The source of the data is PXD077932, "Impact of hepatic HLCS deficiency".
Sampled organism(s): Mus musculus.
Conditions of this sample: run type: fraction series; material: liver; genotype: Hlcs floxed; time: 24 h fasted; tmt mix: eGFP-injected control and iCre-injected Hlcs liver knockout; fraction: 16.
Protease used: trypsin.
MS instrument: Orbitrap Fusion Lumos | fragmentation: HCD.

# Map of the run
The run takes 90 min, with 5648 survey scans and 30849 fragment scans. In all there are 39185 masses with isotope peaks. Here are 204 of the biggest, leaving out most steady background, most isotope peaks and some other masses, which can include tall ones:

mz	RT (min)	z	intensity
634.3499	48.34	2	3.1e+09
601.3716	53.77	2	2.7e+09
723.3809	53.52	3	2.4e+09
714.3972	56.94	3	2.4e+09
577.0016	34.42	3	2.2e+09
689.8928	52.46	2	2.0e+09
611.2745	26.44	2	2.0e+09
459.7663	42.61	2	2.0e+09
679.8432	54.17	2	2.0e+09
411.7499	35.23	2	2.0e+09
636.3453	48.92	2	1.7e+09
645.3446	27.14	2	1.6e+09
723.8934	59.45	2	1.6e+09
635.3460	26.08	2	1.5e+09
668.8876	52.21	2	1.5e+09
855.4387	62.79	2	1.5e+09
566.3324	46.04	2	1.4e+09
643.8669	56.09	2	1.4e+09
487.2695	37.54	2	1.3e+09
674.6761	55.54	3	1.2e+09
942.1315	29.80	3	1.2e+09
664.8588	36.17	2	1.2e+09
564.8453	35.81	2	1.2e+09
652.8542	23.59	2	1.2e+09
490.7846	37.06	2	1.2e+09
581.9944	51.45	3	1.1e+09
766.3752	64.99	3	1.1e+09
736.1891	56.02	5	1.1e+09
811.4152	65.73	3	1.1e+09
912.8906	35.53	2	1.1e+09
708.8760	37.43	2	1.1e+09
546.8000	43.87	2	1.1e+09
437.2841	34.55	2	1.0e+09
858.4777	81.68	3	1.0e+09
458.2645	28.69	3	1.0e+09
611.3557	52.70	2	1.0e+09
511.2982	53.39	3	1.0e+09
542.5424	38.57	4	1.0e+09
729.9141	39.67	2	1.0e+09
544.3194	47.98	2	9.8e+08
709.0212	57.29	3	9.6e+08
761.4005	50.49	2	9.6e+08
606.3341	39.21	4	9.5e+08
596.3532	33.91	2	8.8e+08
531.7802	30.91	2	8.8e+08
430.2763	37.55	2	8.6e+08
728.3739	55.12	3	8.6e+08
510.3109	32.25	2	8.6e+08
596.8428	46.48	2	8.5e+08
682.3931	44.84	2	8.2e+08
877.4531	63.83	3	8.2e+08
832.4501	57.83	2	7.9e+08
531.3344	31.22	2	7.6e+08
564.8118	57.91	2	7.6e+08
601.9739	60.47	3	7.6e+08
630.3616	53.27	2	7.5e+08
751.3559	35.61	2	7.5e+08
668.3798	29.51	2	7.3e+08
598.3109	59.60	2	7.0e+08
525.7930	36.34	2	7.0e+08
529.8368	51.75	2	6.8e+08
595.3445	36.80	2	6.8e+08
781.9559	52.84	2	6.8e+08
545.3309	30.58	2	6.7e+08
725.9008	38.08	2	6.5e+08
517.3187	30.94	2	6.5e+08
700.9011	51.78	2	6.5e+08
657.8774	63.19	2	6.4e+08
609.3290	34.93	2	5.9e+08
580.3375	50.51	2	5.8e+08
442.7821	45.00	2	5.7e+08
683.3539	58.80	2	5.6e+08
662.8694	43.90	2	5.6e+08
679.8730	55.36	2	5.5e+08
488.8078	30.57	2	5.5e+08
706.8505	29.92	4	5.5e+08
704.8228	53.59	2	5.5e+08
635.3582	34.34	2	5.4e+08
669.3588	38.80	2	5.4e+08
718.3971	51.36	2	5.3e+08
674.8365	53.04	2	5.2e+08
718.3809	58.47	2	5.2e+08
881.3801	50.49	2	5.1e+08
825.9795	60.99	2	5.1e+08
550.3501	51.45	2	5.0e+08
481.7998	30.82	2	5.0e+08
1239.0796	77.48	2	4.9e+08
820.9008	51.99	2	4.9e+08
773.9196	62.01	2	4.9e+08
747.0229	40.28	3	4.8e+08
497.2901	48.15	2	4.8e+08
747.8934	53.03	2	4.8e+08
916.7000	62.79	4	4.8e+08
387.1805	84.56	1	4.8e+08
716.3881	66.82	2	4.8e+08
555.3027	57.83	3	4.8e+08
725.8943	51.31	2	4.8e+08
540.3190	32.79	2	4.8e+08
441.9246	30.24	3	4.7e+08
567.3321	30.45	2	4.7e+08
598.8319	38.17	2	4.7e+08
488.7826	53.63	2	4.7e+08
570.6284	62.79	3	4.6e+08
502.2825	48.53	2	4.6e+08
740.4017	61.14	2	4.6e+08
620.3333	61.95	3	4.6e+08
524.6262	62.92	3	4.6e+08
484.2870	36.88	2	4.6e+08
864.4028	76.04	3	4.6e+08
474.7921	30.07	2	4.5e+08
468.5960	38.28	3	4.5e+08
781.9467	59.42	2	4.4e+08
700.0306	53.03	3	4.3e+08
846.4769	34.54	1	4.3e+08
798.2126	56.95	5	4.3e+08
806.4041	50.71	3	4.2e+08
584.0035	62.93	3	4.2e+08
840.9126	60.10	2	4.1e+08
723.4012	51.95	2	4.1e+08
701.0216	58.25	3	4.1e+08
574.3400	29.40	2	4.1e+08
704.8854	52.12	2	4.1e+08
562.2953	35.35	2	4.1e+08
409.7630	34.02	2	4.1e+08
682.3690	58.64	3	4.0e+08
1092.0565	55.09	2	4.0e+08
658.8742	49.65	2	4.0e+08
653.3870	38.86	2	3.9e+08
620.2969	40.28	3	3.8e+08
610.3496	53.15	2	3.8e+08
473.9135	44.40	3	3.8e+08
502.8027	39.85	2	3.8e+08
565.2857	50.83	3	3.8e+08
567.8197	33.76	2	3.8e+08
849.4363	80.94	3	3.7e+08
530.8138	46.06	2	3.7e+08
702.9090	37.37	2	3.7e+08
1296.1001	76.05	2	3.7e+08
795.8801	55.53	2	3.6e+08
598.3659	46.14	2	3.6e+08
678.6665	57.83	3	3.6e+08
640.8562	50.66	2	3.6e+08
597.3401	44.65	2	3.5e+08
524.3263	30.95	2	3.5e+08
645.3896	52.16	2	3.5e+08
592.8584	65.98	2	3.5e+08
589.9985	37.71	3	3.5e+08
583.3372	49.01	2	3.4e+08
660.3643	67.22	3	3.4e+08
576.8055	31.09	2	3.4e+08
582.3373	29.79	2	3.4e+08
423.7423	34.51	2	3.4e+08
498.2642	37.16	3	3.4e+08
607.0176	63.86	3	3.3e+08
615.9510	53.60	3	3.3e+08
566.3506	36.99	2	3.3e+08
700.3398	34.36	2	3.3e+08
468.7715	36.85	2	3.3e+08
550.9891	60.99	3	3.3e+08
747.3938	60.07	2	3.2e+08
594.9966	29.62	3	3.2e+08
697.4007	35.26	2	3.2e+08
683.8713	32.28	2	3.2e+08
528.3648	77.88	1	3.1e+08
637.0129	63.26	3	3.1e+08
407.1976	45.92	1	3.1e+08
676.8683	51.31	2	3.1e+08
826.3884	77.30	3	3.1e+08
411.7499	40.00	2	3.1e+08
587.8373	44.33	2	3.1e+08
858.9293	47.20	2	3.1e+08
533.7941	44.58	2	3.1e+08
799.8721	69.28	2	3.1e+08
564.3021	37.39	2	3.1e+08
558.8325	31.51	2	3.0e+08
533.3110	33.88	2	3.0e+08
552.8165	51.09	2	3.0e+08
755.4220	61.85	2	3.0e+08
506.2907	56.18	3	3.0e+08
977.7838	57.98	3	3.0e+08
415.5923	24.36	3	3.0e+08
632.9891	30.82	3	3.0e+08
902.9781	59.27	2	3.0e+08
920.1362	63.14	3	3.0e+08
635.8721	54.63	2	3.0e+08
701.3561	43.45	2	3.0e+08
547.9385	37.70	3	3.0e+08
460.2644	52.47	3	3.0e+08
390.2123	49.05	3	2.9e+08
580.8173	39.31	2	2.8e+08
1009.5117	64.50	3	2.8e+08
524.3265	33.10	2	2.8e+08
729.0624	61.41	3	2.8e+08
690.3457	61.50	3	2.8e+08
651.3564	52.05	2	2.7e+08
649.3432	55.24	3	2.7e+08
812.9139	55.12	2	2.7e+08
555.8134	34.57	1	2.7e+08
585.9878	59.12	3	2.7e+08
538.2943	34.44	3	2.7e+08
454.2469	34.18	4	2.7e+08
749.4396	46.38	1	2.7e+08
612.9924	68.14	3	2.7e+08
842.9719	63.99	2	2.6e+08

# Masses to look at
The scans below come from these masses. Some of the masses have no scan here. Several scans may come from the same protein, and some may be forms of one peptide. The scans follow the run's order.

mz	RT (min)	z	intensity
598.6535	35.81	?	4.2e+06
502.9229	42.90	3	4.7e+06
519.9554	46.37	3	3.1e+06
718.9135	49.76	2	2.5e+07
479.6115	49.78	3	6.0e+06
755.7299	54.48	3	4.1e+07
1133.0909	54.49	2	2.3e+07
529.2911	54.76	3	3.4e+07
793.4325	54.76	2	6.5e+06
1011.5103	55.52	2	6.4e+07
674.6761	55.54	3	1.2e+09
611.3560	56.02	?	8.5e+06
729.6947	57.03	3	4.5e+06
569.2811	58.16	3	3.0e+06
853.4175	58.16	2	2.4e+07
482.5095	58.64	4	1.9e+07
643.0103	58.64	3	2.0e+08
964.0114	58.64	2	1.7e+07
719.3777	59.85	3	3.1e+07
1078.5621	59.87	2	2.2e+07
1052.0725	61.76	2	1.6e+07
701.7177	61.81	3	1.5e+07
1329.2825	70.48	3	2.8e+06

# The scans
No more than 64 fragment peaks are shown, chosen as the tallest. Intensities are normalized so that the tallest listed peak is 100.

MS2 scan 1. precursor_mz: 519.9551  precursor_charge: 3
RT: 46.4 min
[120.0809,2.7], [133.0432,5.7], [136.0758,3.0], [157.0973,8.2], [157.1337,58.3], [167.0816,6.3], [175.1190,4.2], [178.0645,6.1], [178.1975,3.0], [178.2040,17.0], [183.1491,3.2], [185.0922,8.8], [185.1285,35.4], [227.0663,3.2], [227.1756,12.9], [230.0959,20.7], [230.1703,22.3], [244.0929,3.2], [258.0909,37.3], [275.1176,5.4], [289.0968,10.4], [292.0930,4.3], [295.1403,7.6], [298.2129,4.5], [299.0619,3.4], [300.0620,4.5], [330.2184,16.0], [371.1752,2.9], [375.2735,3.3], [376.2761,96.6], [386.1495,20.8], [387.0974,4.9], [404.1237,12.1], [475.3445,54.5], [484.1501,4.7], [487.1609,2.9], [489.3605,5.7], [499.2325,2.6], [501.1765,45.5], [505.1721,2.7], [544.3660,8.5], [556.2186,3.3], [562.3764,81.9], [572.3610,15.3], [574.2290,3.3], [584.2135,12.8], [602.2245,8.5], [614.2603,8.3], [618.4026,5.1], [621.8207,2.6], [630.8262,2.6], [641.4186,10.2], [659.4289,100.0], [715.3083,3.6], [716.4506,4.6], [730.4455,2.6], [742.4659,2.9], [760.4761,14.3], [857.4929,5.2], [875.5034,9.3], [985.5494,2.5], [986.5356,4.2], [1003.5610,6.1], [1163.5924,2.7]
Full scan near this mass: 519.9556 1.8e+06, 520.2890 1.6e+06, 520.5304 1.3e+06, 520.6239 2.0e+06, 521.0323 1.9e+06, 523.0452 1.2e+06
Candidate: AILPC(+57.02)QDTPSVK(+229.16) (confidence 99%)
Source protein: Leukotriene A-4 hydrolase (Lta4h, P24527)
Assignments:
376.2761 → y1
475.3445 → y2
562.3764 → y3
659.4289 → y4
330.2184 → y4^2
760.4761 → y5
875.5034 → y6
1003.5610 → y7
1163.5924 → y8
630.8262 → y9^2
185.1285 → b2
298.2129 → b3
544.3660 → y3-H2O
641.4186 → y4-H2O
742.4659 → y5-H2O
857.4929 → y6-H2O
985.5494 → y7-H2O
986.5356 → y7-NH3
621.8207 → y9-H2O^2
157.1337 → a2
157.0973 → PS-CO internal
167.0816 → PS-H2O internal
185.0922 → PS internal
227.1756 → IL internal
230.0959 → PC(+57.02)-CO internal
244.0929 → QD internal
258.0909 → PC(+57.02) internal
289.0968 → C(+57.02)Q internal
371.1752 → LPC(+57.02) internal
386.1495 → PC(+57.02)Q internal
404.1237 → C(+57.02)QD internal
499.2325 → LPC(+57.02)Q internal
501.1765 → PC(+57.02)QD internal
505.1721 → C(+57.02)QDT internal
602.2245 → PC(+57.02)QDT internal
133.0432 → C(cam) immonium
230.1703 → tag ion

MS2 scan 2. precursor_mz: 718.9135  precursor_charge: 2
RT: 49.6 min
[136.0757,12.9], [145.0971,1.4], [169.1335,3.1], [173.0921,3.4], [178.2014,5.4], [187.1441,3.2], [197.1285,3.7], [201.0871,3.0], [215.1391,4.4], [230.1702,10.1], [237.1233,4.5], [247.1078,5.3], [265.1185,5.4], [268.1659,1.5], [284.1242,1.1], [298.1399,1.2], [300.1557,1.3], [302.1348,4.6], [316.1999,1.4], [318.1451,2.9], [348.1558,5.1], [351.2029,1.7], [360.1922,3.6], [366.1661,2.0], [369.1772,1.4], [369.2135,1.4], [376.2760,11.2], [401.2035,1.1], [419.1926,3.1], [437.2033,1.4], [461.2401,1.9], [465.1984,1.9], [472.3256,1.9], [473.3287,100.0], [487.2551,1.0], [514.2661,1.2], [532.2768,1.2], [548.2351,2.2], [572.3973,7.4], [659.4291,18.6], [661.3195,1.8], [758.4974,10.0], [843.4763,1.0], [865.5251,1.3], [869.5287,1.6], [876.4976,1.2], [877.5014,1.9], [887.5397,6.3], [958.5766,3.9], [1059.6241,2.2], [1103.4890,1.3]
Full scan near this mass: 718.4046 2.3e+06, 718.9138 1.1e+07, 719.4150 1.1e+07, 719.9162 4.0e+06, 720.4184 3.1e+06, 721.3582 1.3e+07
Candidate: LTYTAEVSVPK(+229.16) (confidence 99%)
Source protein: Leukotriene A-4 hydrolase (Lta4h, P24527)
Assignments:
376.2760 → y1
473.3287 → y2
572.3973 → y3
659.4291 → y4
758.4974 → y5
887.5397 → y6
958.5766 → y7
1059.6241 → y8
215.1391 → b2
869.5287 → y6-H2O
197.1285 → b2-H2O
360.1922 → b3-H2O
461.2401 → b4-H2O
532.2768 → b5-H2O
661.3195 → b6-H2O
187.1441 → a2
145.0971 → TA-CO internal
173.0921 → TA internal
201.0871 → AE internal
237.1233 → TY-CO internal
247.1078 → TY-H2O internal
265.1185 → TY internal
284.1242 → TAE-H2O internal
300.1557 → AEV internal
302.1348 → TAE internal
348.1558 → TYT-H2O internal
366.1661 → TYT internal
401.2035 → TAEV internal
437.2033 → TYTA internal
465.1984 → YTAE internal
136.0757 → Y immonium
230.1702 → tag ion

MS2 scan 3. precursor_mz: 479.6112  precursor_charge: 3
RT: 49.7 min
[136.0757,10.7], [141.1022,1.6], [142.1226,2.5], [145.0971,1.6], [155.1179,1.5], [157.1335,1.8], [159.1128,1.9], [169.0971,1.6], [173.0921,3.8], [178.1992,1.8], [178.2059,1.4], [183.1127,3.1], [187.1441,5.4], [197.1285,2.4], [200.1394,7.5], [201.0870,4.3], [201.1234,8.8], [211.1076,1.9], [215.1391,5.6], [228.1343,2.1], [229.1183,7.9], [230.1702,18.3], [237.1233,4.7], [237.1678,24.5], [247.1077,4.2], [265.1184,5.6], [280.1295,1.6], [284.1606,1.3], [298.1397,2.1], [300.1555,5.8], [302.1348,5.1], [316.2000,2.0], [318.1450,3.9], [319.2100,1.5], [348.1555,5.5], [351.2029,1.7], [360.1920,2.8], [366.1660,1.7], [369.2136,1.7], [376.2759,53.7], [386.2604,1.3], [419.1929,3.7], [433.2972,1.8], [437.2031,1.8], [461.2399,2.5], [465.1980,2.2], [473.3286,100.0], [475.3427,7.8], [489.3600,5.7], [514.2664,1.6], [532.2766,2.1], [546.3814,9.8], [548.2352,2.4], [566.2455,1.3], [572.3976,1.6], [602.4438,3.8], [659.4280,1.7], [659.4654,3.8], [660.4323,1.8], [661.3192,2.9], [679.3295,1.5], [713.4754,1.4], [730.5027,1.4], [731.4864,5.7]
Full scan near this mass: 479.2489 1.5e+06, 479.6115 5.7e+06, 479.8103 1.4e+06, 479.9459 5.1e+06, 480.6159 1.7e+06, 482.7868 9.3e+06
Same neutral mass as scan 2, in a different charge state and at about the same time. Recurring here: scan 2's b2, y1, y2, y3 and y4.
Candidate: LTYTAEVSVPK(+229.16) (confidence 99%)
Source protein: Leukotriene A-4 hydrolase (Lta4h, P24527)
Assignments:
376.2759 → y1
473.3286 → y2
237.1678 → y2^2
572.3976 → y3
659.4280 → y4
215.1391 → b2
679.3295 → b6
197.1285 → b2-H2O
360.1920 → b3-H2O
461.2399 → b4-H2O
532.2766 → b5-H2O
661.3192 → b6-H2O
187.1441 → a2
145.0971 → TA-CO internal
173.0921 → TA internal
201.0870 → AE internal
201.1234 → EV-CO internal
211.1076 → EV-H2O internal
229.1183 → EV internal
237.1233 → TY-CO internal
247.1077 → TY-H2O internal
265.1184 → TY internal
284.1606 → SVP internal
300.1555 → AEV internal
302.1348 → TAE internal
348.1555 → TYT-H2O internal
366.1660 → TYT internal
437.2031 → TYTA internal
465.1980 → YTAE internal
136.0757 → Y immonium
230.1702 → tag ion

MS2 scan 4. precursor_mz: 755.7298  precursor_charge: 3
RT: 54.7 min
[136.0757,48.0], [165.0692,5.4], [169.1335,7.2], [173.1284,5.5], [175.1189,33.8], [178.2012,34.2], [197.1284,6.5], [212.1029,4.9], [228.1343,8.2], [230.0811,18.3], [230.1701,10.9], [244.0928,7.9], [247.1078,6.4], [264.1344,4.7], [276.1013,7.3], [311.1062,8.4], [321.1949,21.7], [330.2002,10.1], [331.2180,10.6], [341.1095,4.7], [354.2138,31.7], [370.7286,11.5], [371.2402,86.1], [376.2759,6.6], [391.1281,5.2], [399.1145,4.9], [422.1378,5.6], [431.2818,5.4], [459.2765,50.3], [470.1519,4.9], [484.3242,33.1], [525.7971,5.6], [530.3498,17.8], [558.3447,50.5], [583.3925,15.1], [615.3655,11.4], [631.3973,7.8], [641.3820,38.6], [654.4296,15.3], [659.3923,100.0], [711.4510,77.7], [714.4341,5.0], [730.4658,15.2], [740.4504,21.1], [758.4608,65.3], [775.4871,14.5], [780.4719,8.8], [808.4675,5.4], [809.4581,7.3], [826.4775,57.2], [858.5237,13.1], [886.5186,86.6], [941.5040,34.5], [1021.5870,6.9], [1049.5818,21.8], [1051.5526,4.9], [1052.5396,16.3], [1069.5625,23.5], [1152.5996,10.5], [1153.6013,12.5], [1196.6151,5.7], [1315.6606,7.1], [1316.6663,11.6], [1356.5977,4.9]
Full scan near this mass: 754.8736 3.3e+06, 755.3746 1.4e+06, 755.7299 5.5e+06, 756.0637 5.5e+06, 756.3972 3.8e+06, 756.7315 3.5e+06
Candidate: (+229.16)-TQVTVQYM(+15.99)QDN(+0.98)GAVIPVR (confidence 99%)
Source protein: S-adenosylmethionine synthase isoform type-1 (Mat1a, Q91X83)
Assignments:
175.1189 → y1
371.2402 → y3
484.3242 → y4
583.3925 → y5
654.4296 → y6
711.4510 → y7
826.4775 → y8
941.5040 → y9
1069.5625 → y10
331.2180 → b1
459.2765 → b2
558.3447 → b3
659.3923 → b4
758.4608 → b5
886.5186 → b6
1049.5818 → b7
1196.6151 → b8
354.2138 → y3-NH3
809.4581 → y8-NH3
1051.5526 → y10-H2O
1052.5396 → y10-NH3
1152.5996 → y11-CH4SO
1315.6606 → y12-CH4SO
641.3820 → b4-H2O
740.4504 → b5-H2O
431.2818 → a2
530.3498 → a3
631.3973 → a4
730.4658 → a5
858.5237 → a6
1021.5870 → a7
169.1335 → PV-CO internal
197.1284 → PV internal
228.1343 → QV internal
244.0928 → QD internal
276.1013 → M(+15.99)Q internal
311.1062 → YM(+15.99) internal
391.1281 → M(+15.99)QD internal
136.0757 → Y immonium
230.1701 → tag ion
1153.6013 → y11-CH4SO isotope

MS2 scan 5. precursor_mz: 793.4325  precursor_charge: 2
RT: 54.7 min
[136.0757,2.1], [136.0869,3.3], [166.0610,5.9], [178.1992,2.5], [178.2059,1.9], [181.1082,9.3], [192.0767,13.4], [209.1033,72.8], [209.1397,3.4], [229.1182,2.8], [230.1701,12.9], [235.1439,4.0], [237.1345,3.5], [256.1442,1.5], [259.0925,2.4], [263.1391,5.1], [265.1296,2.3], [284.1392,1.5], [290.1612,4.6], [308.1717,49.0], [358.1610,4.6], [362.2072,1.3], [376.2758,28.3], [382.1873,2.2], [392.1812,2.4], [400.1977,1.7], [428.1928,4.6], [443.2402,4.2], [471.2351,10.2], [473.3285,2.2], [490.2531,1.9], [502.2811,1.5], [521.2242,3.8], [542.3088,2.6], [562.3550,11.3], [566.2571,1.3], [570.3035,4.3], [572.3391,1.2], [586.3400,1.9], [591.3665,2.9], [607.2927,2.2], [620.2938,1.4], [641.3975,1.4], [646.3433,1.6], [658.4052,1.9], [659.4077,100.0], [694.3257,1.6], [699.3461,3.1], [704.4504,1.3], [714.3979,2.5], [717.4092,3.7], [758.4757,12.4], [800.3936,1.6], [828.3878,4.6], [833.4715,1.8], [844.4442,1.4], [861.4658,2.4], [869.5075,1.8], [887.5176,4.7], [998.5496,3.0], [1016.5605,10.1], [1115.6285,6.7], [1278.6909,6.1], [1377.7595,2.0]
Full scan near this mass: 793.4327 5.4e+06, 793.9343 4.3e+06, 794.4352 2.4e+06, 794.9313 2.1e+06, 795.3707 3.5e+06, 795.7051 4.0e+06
Candidate: AHVYVEEVPWK(+229.16) (confidence 99%)
Source protein: Uricase (Uox, P25688)
Assignments:
376.2758 → y1
562.3550 → y2
659.4077 → y3
758.4757 → y4
887.5176 → y5
1016.5605 → y6
1115.6285 → y7
1278.6909 → y8
1377.7595 → y9
209.1033 → b2
308.1717 → b3
471.2351 → b4
570.3035 → b5
699.3461 → b6
828.3878 → b7
641.3975 → y3-H2O
869.5075 → y5-H2O
998.5496 → y6-H2O
290.1612 → b3-H2O
181.1082 → a2
443.2402 → a4
542.3088 → a5
800.3936 → a7
209.1397 → HV-CO internal
229.1182 → VE internal
235.1439 → VY-CO internal
237.1345 → HV internal
256.1442 → PW-CO internal
259.0925 → EE internal
263.1391 → VY internal
284.1392 → PW internal
358.1610 → VEE internal
362.2072 → VYV internal
392.1812 → YVE internal
400.1977 → HVY internal
521.2242 → YVEE internal
136.0757 → Y immonium
230.1701 → tag ion

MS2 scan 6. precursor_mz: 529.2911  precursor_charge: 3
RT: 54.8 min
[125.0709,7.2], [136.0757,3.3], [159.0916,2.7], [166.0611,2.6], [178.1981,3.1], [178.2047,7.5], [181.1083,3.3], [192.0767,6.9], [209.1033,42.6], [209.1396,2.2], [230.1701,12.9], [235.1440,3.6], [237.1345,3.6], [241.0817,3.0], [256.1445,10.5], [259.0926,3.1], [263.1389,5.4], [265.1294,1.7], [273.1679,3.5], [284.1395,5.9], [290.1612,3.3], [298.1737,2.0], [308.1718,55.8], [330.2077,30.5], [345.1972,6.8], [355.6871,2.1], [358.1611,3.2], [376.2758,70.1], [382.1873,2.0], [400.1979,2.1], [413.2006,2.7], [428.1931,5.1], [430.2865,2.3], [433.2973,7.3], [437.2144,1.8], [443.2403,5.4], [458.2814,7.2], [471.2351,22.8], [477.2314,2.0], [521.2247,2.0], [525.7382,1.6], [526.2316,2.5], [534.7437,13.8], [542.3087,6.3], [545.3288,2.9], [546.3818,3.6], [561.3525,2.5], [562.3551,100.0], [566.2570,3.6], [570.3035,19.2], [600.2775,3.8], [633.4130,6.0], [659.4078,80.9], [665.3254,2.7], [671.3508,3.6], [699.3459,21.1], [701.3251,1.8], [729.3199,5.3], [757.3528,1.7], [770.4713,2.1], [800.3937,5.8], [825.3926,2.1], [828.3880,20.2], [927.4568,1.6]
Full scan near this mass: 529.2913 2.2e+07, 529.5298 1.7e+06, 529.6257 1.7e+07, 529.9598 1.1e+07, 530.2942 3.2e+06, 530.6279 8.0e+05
Same neutral mass as scan 5, in a different charge state and at about the same time. The peaks in common include scan 5's b3, b4, b5, b6, b7, y1, y2 and y3.
Candidate: AHVYVEEVPWK(+229.16) (confidence 99%)
Source protein: Uricase (Uox, P25688)
Assignments:
376.2758 → y1
562.3551 → y2
659.4078 → y3
330.2077 → y3^2
209.1033 → b2
308.1718 → b3
471.2351 → b4
570.3035 → b5
699.3459 → b6
828.3880 → b7
927.4568 → b8
545.3288 → y2-NH3
273.1679 → y2-NH3^2
290.1612 → b3-H2O
181.1083 → a2
443.2403 → a4
542.3087 → a5
671.3508 → a6
800.3937 → a7
209.1396 → HV-CO internal
235.1440 → VY-CO internal
237.1345 → HV internal
241.0817 → EE-H2O internal
256.1445 → PW-CO internal
259.0926 → EE internal
263.1389 → VY internal
284.1395 → PW internal
358.1611 → VEE internal
400.1979 → HVY internal
521.2247 → YVEE internal
136.0757 → Y immonium
159.0916 → W immonium
230.1701 → tag ion

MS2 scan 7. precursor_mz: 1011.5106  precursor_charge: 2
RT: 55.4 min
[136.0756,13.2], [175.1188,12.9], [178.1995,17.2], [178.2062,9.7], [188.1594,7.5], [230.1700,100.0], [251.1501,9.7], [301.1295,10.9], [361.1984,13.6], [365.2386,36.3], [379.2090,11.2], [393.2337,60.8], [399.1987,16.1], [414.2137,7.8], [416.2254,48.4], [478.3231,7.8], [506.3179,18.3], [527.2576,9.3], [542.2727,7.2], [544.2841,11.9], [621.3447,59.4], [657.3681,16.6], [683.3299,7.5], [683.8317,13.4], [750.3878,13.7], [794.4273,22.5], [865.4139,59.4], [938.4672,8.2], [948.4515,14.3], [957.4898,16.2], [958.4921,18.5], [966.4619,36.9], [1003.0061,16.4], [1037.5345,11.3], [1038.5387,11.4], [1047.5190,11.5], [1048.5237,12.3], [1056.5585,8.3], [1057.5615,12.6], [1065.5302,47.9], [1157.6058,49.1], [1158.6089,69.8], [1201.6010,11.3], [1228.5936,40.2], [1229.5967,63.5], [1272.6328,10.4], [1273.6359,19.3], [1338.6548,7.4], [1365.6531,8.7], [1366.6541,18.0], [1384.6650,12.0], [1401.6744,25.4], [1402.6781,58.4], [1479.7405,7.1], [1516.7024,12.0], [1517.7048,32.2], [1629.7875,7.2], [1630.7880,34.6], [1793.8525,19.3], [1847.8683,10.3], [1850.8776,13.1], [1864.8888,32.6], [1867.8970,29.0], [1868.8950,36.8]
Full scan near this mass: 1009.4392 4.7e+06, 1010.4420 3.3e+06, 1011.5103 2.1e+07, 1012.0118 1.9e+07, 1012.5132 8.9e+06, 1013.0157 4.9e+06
Candidate: (+229.16)-YLDEDTVYHLQPSGR (confidence 99%)
Source protein: S-adenosylmethionine synthase isoform type-1 (Mat1a, Q91X83)
Assignments:
175.1188 → y1
416.2254 → y4
544.2841 → y5
657.3681 → y6
794.4273 → y7
957.4898 → y8
1056.5585 → y9
1157.6058 → y10
1272.6328 → y11
1401.6744 → y12
1516.7024 → y13
1629.7875 → y14
393.2337 → b1
506.3179 → b2
621.3447 → b3
750.3878 → b4
865.4139 → b5
966.4619 → b6
1065.5302 → b7
1228.5936 → b8
1365.6531 → b9
683.3299 → b9^2
399.1987 → y4-NH3
527.2576 → y5-NH3
1038.5387 → y9-H2O
948.4515 → b6-H2O
1047.5190 → b7-H2O
365.2386 → a1
478.3231 → a2
938.4672 → a6
1037.5345 → a7
1003.0061 → prec-NH3^2
251.1501 → HL internal
301.1295 → YH internal
379.2090 → HLQ internal
414.2137 → YHL internal
542.2727 → YHLQ internal
136.0756 → Y immonium
230.1700 → tag ion
958.4921 → y8 isotope
1048.5237 → b7-H2O isotope
1158.6089 → y10 isotope

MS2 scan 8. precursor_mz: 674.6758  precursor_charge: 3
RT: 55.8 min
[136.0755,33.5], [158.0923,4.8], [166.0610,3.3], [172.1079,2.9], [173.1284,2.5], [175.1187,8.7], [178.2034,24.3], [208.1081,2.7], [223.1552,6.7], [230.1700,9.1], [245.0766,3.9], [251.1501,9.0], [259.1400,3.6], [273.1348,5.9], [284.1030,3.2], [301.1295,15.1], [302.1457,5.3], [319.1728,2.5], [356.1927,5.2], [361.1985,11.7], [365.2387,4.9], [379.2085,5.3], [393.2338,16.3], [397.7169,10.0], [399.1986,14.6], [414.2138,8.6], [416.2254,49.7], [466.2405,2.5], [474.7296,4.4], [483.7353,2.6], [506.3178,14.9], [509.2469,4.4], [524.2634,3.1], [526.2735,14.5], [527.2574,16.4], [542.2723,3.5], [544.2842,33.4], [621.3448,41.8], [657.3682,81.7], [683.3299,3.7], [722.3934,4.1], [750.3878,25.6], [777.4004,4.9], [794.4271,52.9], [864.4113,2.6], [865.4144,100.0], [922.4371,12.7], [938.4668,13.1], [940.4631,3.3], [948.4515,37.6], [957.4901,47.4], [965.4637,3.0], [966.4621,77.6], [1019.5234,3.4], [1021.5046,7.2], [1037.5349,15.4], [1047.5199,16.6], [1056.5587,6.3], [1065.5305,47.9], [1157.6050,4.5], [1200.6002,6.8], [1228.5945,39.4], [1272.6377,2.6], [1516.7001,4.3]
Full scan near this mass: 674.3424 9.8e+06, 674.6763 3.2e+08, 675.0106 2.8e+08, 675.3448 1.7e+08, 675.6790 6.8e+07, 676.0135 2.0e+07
The same neutral mass as scan 7, in a different charge state and at about the same time. The peaks in common include that scan's y5, y6, y7, y8, y9, y10, y11 and y13.
Candidate: (+229.16)-YLDEDTVYHLQPSGR (confidence 99%)
Source protein: S-adenosylmethionine synthase isoform type-1 (Mat1a, Q91X83)
Assignments:
175.1187 → y1
319.1728 → y3
416.2254 → y4
544.2842 → y5
657.3682 → y6
794.4271 → y7
397.7169 → y7^2
957.4901 → y8
1056.5587 → y9
1157.6050 → y10
1272.6377 → y11
1516.7001 → y13
393.2338 → b1
506.3178 → b2
621.3448 → b3
750.3878 → b4
865.4144 → b5
966.4621 → b6
1065.5305 → b7
1228.5945 → b8
683.3299 → b9^2
158.0923 → y1-NH3
302.1457 → y3-NH3
399.1986 → y4-NH3
526.2735 → y5-H2O
527.2574 → y5-NH3
777.4004 → y7-NH3
940.4631 → y8-NH3
948.4515 → b6-H2O
1047.5199 → b7-H2O
365.2387 → a1
722.3934 → a4
938.4668 → a6
1037.5349 → a7
1200.6002 → a8
223.1552 → HL-CO internal
245.0766 → DE internal
251.1501 → HL internal
273.1348 → YH-CO internal
301.1295 → YH internal
379.2085 → HLQ internal
414.2138 → YHL internal
542.2723 → YHLQ internal
136.0755 → Y immonium
230.1700 → tag ion

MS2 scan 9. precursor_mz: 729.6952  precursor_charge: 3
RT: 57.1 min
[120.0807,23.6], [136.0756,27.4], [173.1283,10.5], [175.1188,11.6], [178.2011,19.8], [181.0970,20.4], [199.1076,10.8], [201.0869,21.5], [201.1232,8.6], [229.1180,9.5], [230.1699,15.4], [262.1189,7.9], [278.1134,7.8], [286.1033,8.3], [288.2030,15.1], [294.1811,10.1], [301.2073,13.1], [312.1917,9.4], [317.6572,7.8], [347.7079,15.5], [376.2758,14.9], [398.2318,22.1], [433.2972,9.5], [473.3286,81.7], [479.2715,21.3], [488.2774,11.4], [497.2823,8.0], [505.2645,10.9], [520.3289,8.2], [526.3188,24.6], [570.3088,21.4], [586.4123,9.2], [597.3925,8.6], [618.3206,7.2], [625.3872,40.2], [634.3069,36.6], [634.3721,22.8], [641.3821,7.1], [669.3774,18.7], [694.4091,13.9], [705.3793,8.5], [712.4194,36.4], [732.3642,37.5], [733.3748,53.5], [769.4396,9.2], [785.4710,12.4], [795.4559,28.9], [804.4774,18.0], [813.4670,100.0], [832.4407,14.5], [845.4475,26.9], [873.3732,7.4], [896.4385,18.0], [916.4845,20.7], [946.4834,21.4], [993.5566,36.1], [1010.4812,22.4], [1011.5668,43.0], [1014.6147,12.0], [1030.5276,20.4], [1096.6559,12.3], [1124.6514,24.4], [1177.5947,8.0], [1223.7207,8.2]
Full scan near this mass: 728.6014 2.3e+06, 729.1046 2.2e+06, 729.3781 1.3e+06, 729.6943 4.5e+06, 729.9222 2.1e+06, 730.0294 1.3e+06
Candidate: (+229.16)-M(+15.99)QEVYNFNAINNSEIR (confidence 99%)
Source protein: Leukotriene A-4 hydrolase (Lta4h, P24527)
Assignments:
175.1188 → y1
288.2030 → y2
618.3206 → y5
732.3642 → y6
845.4475 → y7
916.4845 → y8
1030.5276 → y9
1177.5947 → y10
505.2645 → b2
634.3069 → b3
733.3748 → b4
896.4385 → b5
1010.4812 → b6
570.3088 → b3-CH4SO
669.3774 → b4-CH4SO
832.4407 → b5-CH4SO
946.4834 → b6-CH4SO
705.3793 → a4
120.0807 → F immonium
136.0756 → Y immonium
230.1699 → tag ion

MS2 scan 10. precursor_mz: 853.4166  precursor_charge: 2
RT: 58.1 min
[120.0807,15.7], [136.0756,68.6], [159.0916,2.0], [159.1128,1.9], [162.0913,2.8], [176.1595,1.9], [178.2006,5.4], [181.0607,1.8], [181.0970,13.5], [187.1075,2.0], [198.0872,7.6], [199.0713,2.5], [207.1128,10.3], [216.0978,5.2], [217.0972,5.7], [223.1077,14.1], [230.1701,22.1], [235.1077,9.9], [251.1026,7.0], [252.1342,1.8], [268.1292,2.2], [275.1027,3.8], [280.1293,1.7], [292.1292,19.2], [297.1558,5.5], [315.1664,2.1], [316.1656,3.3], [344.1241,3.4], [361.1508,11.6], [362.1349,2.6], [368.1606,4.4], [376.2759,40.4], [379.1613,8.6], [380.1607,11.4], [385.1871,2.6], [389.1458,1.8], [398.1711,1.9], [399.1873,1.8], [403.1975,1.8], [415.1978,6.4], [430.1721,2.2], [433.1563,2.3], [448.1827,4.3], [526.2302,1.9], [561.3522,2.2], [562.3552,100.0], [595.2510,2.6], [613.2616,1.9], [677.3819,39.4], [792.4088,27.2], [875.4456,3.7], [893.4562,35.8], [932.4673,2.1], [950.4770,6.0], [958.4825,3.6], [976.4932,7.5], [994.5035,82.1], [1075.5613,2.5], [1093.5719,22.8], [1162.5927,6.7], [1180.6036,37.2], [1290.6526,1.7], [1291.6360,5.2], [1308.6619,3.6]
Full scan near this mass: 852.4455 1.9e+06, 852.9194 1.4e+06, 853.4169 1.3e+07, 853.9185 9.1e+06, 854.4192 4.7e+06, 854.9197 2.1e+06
Candidate: FSYQSVTTDDWK(+229.16) (confidence 99%)
Source protein: Leukotriene A-4 hydrolase (Lta4h, P24527)
Assignments:
376.2759 → y1
562.3552 → y2
677.3819 → y3
792.4088 → y4
893.4562 → y5
994.5035 → y6
1093.5719 → y7
1180.6036 → y8
1308.6619 → y9
235.1077 → b2
398.1711 → b3
526.2302 → b4
613.2616 → b5
875.4456 → y5-H2O
976.4932 → y6-H2O
1075.5613 → y7-H2O
1162.5927 → y8-H2O
1290.6526 → y9-H2O
1291.6360 → y9-NH3
217.0972 → b2-H2O
380.1607 → b3-H2O
595.2510 → b5-H2O
207.1128 → a2
159.1128 → SV-CO internal
187.1075 → SV internal
198.0872 → QS-H2O internal
216.0978 → QS internal
223.1077 → SY-CO internal
251.1026 → SY internal
292.1292 → YQ internal
297.1558 → QSV-H2O internal
315.1664 → QSV internal
361.1508 → SYQ-H2O internal
379.1613 → SYQ internal
433.1563 → TTDD internal
120.0807 → F immonium
136.0756 → Y immonium
159.0916 → W immonium
230.1701 → tag ion

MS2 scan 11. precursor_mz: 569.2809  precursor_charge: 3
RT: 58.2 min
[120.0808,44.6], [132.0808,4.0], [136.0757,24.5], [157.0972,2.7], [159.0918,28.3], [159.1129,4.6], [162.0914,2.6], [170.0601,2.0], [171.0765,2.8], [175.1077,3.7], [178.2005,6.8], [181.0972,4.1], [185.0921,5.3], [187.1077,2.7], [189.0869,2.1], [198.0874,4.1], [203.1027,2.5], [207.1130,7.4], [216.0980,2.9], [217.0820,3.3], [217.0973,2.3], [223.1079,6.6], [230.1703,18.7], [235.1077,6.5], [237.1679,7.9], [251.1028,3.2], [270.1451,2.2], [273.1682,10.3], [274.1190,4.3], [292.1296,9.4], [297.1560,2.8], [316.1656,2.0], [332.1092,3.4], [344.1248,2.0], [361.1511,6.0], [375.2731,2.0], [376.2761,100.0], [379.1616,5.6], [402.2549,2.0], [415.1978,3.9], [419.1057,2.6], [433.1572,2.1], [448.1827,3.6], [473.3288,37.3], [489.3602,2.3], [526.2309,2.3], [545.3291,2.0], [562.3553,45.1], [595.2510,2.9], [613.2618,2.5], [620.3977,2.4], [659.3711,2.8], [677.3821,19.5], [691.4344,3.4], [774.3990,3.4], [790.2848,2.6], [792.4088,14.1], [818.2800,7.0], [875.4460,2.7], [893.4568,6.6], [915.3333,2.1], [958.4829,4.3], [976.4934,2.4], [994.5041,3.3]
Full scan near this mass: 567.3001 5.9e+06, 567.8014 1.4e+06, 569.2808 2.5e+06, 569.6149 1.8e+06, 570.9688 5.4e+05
The same neutral mass as scan 10, at another charge and at about the same time. The peaks in common include that scan's b4, b5, y1, y2, y3, y4, y5 and y6.
Candidate: FSYQSVTTDDWK(+229.16) (confidence 99%)
Source protein: Leukotriene A-4 hydrolase (Lta4h, P24527)
Assignments:
376.2761 → y1
562.3553 → y2
677.3821 → y3
792.4088 → y4
893.4568 → y5
994.5041 → y6
235.1077 → b2
526.2309 → b4
613.2618 → b5
545.3291 → y2-NH3
273.1682 → y2-NH3^2
659.3711 → y3-H2O
774.3990 → y4-H2O
875.4460 → y5-H2O
976.4934 → y6-H2O
217.0973 → b2-H2O
595.2510 → b5-H2O
207.1130 → a2
159.1129 → SV-CO internal
175.1077 → TT-CO internal
185.0921 → TT-H2O internal
187.1077 → SV internal
189.0869 → TD-CO internal
198.0874 → QS-H2O internal
203.1027 → TT internal
216.0980 → QS internal
217.0820 → TD internal
223.1079 → SY-CO internal
251.1028 → SY internal
292.1296 → YQ internal
332.1092 → TDD internal
361.1511 → SYQ-H2O internal
379.1616 → SYQ internal
433.1572 → TTDD internal
120.0808 → F immonium
136.0757 → Y immonium
159.0918 → W immonium
230.1703 → tag ion

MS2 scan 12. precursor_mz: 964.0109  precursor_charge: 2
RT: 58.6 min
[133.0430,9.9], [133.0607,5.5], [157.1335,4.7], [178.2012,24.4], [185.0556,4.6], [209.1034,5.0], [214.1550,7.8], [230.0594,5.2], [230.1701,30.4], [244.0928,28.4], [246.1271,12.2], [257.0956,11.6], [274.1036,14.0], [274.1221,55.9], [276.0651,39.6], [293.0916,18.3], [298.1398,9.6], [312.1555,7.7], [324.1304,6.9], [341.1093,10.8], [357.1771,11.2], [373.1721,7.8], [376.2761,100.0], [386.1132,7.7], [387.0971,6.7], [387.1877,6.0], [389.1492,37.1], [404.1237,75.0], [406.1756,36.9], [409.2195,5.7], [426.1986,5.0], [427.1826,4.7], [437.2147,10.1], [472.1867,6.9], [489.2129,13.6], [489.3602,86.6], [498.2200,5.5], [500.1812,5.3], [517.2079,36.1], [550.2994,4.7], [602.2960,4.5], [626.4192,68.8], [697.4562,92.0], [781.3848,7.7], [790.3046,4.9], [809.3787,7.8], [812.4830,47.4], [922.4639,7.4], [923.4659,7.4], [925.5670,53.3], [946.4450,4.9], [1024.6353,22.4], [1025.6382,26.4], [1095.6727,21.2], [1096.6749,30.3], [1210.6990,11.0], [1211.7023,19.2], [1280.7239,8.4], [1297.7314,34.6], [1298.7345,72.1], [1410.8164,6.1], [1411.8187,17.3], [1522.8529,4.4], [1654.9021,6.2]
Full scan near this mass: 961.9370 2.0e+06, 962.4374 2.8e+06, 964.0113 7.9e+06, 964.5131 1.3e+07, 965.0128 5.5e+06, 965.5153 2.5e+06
Candidate: IC(+57.02)DQISDAVLDAHLK(+229.16) (confidence 99%)
Source protein: S-adenosylmethionine synthase isoform type-1 (Mat1a, Q91X83)
Assignments:
376.2761 → y1
489.3602 → y2
626.4192 → y3
697.4562 → y4
812.4830 → y5
925.5670 → y6
1024.6353 → y7
1095.6727 → y8
1210.6990 → y9
1297.7314 → y10
1410.8164 → y11
274.1221 → b2
389.1492 → b3
517.2079 → b4
500.1812 → b4-NH3
246.1271 → a2
489.2129 → a4
209.1034 → AH internal
244.0928 → DQ internal
274.1036 → SDA internal
276.0651 → C(+57.02)D internal
324.1304 → DAH internal
357.1771 → DQI internal
373.1721 → SDAV internal
387.1877 → ISDA internal
404.1237 → C(+57.02)DQ internal
437.2147 → LDAH internal
133.0430 → C(cam) immonium
230.1701 → tag ion
1025.6382 → y7 isotope

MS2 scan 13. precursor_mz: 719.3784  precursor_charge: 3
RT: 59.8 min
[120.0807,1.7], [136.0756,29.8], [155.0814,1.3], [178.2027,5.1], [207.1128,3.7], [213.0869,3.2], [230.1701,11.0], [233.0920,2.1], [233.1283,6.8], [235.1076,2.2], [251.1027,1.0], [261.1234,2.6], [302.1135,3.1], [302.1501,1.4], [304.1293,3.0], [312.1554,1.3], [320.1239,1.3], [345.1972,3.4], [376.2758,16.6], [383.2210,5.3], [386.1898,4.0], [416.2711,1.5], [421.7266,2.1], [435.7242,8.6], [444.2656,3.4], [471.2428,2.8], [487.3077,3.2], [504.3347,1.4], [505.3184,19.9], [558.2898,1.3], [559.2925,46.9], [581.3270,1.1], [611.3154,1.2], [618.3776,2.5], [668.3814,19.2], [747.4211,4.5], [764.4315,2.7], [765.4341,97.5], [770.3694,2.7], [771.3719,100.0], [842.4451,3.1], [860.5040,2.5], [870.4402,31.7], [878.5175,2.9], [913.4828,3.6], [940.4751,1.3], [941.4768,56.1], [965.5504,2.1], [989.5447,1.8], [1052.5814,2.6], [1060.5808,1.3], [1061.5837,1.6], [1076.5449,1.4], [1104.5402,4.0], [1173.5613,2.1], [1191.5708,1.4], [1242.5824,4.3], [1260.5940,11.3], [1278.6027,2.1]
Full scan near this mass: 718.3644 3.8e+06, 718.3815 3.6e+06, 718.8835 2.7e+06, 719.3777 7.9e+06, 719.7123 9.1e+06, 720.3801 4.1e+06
Candidate: (+229.16)-DVDPDVAYSSIPYEK(+229.16) (confidence 99%)
Source protein: Leukotriene A-4 hydrolase (Lta4h, P24527)
Assignments:
376.2758 → y1
505.3184 → y2
668.3814 → y3
765.4341 → y4
383.2210 → y4^2
878.5175 → y5
965.5504 → y6
1052.5814 → y7
345.1972 → b1
444.2656 → b2
559.2925 → b3
771.3719 → b5
870.4402 → b6
941.4768 → b7
1104.5402 → b8
1191.5708 → b9
1278.6027 → b10
487.3077 → y2-H2O
747.4211 → y4-H2O
860.5040 → y5-H2O
1173.5613 → b9-H2O
1260.5940 → b10-H2O
416.2711 → a2
842.4451 → a6
913.4828 → a7
1076.5449 → a8
207.1128 → AY-CO internal
213.0869 → DP internal
233.0920 → YS-H2O internal
233.1283 → PY-CO internal
235.1076 → AY internal
251.1027 → YS internal
261.1234 → PY internal
312.1554 → VDP internal
136.0756 → Y immonium
230.1701 → tag ion

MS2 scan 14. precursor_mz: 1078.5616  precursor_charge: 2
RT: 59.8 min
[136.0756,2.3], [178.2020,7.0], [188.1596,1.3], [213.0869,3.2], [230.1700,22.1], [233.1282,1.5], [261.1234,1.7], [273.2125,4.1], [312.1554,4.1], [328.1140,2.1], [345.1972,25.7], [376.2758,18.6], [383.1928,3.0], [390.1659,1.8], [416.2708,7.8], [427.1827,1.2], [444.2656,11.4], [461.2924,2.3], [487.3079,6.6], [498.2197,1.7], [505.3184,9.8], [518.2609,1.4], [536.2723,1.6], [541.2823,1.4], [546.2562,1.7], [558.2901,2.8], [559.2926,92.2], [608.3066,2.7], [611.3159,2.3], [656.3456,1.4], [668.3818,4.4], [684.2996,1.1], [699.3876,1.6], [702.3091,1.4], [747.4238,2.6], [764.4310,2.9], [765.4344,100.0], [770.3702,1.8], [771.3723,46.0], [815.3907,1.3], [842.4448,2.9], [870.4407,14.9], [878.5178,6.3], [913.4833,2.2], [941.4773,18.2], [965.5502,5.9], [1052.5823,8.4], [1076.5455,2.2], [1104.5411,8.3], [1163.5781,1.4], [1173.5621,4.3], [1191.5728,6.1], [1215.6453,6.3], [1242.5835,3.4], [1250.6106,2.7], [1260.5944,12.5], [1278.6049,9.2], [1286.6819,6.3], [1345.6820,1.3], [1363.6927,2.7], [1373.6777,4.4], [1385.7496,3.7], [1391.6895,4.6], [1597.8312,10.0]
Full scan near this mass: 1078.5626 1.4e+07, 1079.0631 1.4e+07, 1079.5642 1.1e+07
Same neutral mass as scan 13, in a different charge state and at about the same time. The peaks in common include that scan's b10, y1, y2, y3, y4, y5, y6 and y7.
Candidate: (+229.16)-DVDPDVAYSSIPYEK(+229.16) (confidence 99%)
Source protein: Leukotriene A-4 hydrolase (Lta4h, P24527)
Assignments:
376.2758 → y1
505.3184 → y2
668.3818 → y3
765.4344 → y4
878.5178 → y5
965.5502 → y6
1052.5823 → y7
1215.6453 → y8
1286.6819 → y9
1385.7496 → y10
1597.8312 → y12
345.1972 → b1
444.2656 → b2
559.2926 → b3
656.3456 → b4
771.3723 → b5
870.4407 → b6
941.4773 → b7
1104.5411 → b8
1191.5728 → b9
1278.6049 → b10
1391.6895 → b11
487.3079 → y2-H2O
747.4238 → y4-H2O
541.2823 → b3-H2O
1173.5621 → b9-H2O
1260.5944 → b10-H2O
1373.6777 → b11-H2O
416.2708 → a2
842.4448 → a6
913.4833 → a7
1076.5455 → a8
1163.5781 → a9
1250.6106 → a10
1363.6927 → a11
213.0869 → DP internal
233.1282 → PY-CO internal
261.1234 → PY internal
312.1554 → VDP internal
328.1140 → DPD internal
383.1928 → PDVA internal
390.1659 → PYE internal
427.1827 → VDPD internal
546.2562 → PDVAY internal
136.0756 → Y immonium
230.1700 → tag ion

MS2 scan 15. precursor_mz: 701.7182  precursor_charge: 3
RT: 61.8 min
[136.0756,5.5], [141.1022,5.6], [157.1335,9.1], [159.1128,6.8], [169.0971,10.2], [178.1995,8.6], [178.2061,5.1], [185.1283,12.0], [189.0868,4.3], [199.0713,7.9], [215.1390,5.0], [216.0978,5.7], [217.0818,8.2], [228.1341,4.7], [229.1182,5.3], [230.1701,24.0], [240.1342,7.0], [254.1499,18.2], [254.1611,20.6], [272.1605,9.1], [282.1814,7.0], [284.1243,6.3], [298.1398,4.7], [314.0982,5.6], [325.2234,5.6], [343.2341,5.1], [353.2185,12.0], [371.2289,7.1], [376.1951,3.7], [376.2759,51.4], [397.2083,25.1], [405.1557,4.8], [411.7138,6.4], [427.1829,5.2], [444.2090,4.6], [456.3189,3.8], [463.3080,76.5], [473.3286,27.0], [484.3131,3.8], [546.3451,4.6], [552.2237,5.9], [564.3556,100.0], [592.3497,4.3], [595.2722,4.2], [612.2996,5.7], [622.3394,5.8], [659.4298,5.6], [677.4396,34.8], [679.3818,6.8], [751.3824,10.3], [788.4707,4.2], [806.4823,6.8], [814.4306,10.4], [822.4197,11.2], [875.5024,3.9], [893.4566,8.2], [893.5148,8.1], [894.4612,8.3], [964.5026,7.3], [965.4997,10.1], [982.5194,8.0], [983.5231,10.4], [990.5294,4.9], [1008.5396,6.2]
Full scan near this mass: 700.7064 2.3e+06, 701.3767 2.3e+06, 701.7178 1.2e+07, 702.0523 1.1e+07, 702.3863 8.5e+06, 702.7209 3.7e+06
Candidate: LASVLNTDPALDSELTSK(+229.16) (confidence 99%)
Source protein: Dipeptidyl peptidase 3 (Dpp3, Q99KK7)
Assignments:
376.2759 → y1
463.3080 → y2
564.3556 → y3
677.4396 → y4
806.4823 → y5
893.5148 → y6
1008.5396 → y7
185.1283 → b2
272.1605 → b3
371.2289 → b4
484.3131 → b5
814.4306 → b8
982.5194 → b10
546.3451 → y3-H2O
659.4298 → y4-H2O
788.4707 → y5-H2O
875.5024 → y6-H2O
990.5294 → y7-H2O
254.1499 → b3-H2O
353.2185 → b4-H2O
894.4612 → b9-NH3
964.5026 → b10-H2O
965.4997 → b10-NH3
157.1335 → a2
343.2341 → a4
456.3189 → a5
141.1022 → PA-CO internal
169.0971 → PA internal
189.0868 → TS internal
199.0713 → TD-H2O internal
215.1390 → LT internal
216.0978 → NT internal
217.0818 → TD internal
228.1341 → LN internal
229.1182 → LD internal
282.1814 → PAL internal
284.1243 → DPA internal
397.2083 → DPAL internal
444.2090 → LNTD internal
230.1701 → tag ion

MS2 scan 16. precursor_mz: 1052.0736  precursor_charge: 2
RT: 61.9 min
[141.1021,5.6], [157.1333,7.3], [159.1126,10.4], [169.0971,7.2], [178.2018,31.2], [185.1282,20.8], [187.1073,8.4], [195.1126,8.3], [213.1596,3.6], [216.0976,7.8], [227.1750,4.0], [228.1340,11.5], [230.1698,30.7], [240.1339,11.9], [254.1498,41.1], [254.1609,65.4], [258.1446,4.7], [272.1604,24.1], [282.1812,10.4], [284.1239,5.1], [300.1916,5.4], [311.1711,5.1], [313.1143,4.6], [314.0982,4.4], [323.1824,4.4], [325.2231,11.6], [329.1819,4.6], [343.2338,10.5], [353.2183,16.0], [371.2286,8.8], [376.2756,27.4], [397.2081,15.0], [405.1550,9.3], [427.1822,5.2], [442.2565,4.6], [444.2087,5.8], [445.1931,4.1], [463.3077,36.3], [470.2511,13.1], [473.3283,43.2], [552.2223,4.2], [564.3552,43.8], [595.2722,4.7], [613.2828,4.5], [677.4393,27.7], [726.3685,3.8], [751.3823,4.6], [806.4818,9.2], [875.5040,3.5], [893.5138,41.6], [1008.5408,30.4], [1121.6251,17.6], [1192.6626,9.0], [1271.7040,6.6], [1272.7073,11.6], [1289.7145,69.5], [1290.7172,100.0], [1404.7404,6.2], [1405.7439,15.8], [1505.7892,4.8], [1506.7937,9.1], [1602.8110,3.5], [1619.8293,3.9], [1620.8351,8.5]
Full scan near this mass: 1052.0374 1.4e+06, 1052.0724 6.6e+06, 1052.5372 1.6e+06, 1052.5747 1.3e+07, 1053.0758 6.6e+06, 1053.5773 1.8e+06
The same neutral mass as scan 15, in a different charge state and at about the same time. Recurring here: that scan's b4, y1, y2, y3, y4, y5, y6 and y7.
Candidate: LASVLNTDPALDSELTSK(+229.16) (confidence 99%)
Source protein: Dipeptidyl peptidase 3 (Dpp3, Q99KK7)
Assignments:
376.2756 → y1
463.3077 → y2
564.3552 → y3
677.4393 → y4
806.4818 → y5
893.5138 → y6
1008.5408 → y7
1121.6251 → y8
1192.6626 → y9
1289.7145 → y10
1404.7404 → y11
1505.7892 → y12
1619.8293 → y13
185.1282 → b2
272.1604 → b3
371.2286 → b4
875.5040 → y6-H2O
1271.7040 → y10-H2O
1602.8110 → y13-NH3
254.1498 → b3-H2O
353.2183 → b4-H2O
157.1333 → a2
343.2338 → a4
141.1021 → PA-CO internal
159.1126 → SV-CO internal
169.0971 → PA internal
187.1073 → SV internal
213.1596 → VL internal
216.0976 → NT internal
228.1340 → LN internal
240.1339 → ASV-H2O internal
258.1446 → ASV internal
282.1812 → PAL internal
284.1239 → DPA internal
300.1916 → SVL internal
311.1711 → LNT-H2O internal
329.1819 → LNT internal
397.2081 → DPAL internal
444.2087 → LNTD internal
445.1931 → LDSE internal
613.2828 → PALDSE internal
230.1698 → tag ion
1290.7172 → y10 isotope

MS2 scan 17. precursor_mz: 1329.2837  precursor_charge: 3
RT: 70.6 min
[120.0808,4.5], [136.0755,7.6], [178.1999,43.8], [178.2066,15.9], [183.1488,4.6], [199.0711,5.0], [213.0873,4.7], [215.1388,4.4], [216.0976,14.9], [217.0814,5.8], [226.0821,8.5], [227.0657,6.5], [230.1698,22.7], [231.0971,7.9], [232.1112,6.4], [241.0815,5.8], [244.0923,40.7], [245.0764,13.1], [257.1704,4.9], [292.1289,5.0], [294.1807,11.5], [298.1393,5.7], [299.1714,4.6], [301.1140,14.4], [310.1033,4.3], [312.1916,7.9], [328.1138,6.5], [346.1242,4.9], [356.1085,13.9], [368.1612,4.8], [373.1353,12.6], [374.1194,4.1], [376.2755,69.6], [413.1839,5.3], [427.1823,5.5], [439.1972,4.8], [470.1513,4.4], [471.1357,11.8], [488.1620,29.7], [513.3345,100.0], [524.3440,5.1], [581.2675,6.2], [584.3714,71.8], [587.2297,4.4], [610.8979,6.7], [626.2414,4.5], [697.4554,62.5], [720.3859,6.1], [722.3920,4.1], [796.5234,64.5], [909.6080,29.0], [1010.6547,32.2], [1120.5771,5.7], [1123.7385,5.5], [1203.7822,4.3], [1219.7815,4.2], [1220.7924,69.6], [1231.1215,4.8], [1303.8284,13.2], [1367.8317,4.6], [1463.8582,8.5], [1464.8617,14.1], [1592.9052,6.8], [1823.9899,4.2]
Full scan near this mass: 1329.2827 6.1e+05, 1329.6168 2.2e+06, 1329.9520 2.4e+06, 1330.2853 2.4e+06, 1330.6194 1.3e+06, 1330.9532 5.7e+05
Candidate: NEEDVGAGDQGLMFGYATDETEEC(+57.02)M(+15.99)PLTIVLAHK(+229.16) (confidence 65%) / NEEDVGAGDQGLM(+15.99)FGYATDETEEC(+57.02)MPLTIVLAHK(+229.16) (confidence 20%)
Too few site-determining ions to place the modification firmly.
Source protein: S-adenosylmethionine synthase isoform type-1 (Mat1a, Q91X83)
Assignments under the best match:
376.2755 → y1
513.3345 → y2
257.1704 → y2^2
584.3714 → y3
697.4554 → y4
796.5234 → y5
909.6080 → y6
1010.6547 → y7
1123.7385 → y8
1220.7924 → y9
610.8979 → y9^2
1367.8317 → y10
244.0923 → b2
373.1353 → b3
488.1620 → b4
587.2297 → b5
1303.8284 → y10-CH4SO
1463.8582 → y11-CH4SO
1592.9052 → y12-CH4SO
226.0821 → b2-H2O
227.0657 → b2-NH3
356.1085 → b3-NH3
470.1513 → b4-H2O
471.1357 → b4-NH3
626.2414 → b6-H2O
216.0976 → a2
199.0711 → TD-H2O internal
213.0873 → ET-H2O internal
215.1388 → LT internal
217.0814 → TD internal
231.0971 → ET internal
245.0764 → ED internal
292.1289 → GYA internal
294.1807 → PLT-H2O internal
299.1714 → QGL internal
301.1140 → GDQ internal
312.1916 → PLT internal
328.1138 → TDE-H2O internal
346.1242 → TDE internal
368.1612 → FGY internal
374.1194 → EED internal
439.1972 → FGYA internal
524.3440 → PLTIV internal
120.0808 → F immonium
136.0755 → Y immonium
230.1698 → tag ion
1464.8617 → y11-CH4SO isotope

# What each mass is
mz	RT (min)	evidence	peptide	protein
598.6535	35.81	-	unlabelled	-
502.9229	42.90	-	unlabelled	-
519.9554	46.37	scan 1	AILPC(+57.02)QDTPSVK(+229.16)	Lta4h
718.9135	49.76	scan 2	LTYTAEVSVPK(+229.16)	Lta4h
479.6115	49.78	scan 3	LTYTAEVSVPK(+229.16)	Lta4h
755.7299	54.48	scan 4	(+229.16)-TQVTVQYM(+15.99)QDN(+0.98)GAVIPVR	Mat1a
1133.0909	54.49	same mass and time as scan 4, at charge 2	(+229.16)-TQVTVQYM(+15.99)QDN(+0.98)GAVIPVR	Mat1a
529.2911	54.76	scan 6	AHVYVEEVPWK(+229.16)	Uox
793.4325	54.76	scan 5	AHVYVEEVPWK(+229.16)	Uox
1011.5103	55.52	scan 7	(+229.16)-YLDEDTVYHLQPSGR	Mat1a
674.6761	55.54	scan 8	(+229.16)-YLDEDTVYHLQPSGR	Mat1a
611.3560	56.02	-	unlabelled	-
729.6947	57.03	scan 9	(+229.16)-M(+15.99)QEVYNFNAINNSEIR	Lta4h
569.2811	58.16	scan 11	FSYQSVTTDDWK(+229.16)	Lta4h
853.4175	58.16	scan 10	FSYQSVTTDDWK(+229.16)	Lta4h
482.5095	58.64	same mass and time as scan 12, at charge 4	IC(+57.02)DQISDAVLDAHLK(+229.16)	Mat1a
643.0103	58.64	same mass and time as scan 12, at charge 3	IC(+57.02)DQISDAVLDAHLK(+229.16)	Mat1a
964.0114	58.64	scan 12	IC(+57.02)DQISDAVLDAHLK(+229.16)	Mat1a
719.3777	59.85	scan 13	(+229.16)-DVDPDVAYSSIPYEK(+229.16)	Lta4h
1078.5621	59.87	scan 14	(+229.16)-DVDPDVAYSSIPYEK(+229.16)	Lta4h
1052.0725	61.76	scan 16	LASVLNTDPALDSELTSK(+229.16)	Dpp3
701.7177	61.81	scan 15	LASVLNTDPALDSELTSK(+229.16)	Dpp3
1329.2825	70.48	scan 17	NEEDVGAGDQGLMFGYATDETEEC(+57.02)M(+15.99)PLTIVLAHK(+229.16) (site uncertain)	Mat1a

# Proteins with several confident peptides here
- Scans 1, 2, 3, 9, 10, 11, 13 and 14: 5 peptides of Leukotriene A-4 hydrolase (Lta4h, P24527). These scans cover residues 143-165, 372-386, 415-426 and 521-536 of its 611 residues.
- Scans 4, 7, 8, 12 and 17: 4 peptides of S-adenosylmethionine synthase isoform type-1 (Mat1a, Q91X83). These scans cover residues 34-48, 127-160, 183-200 and 236-250 of its 396 residues.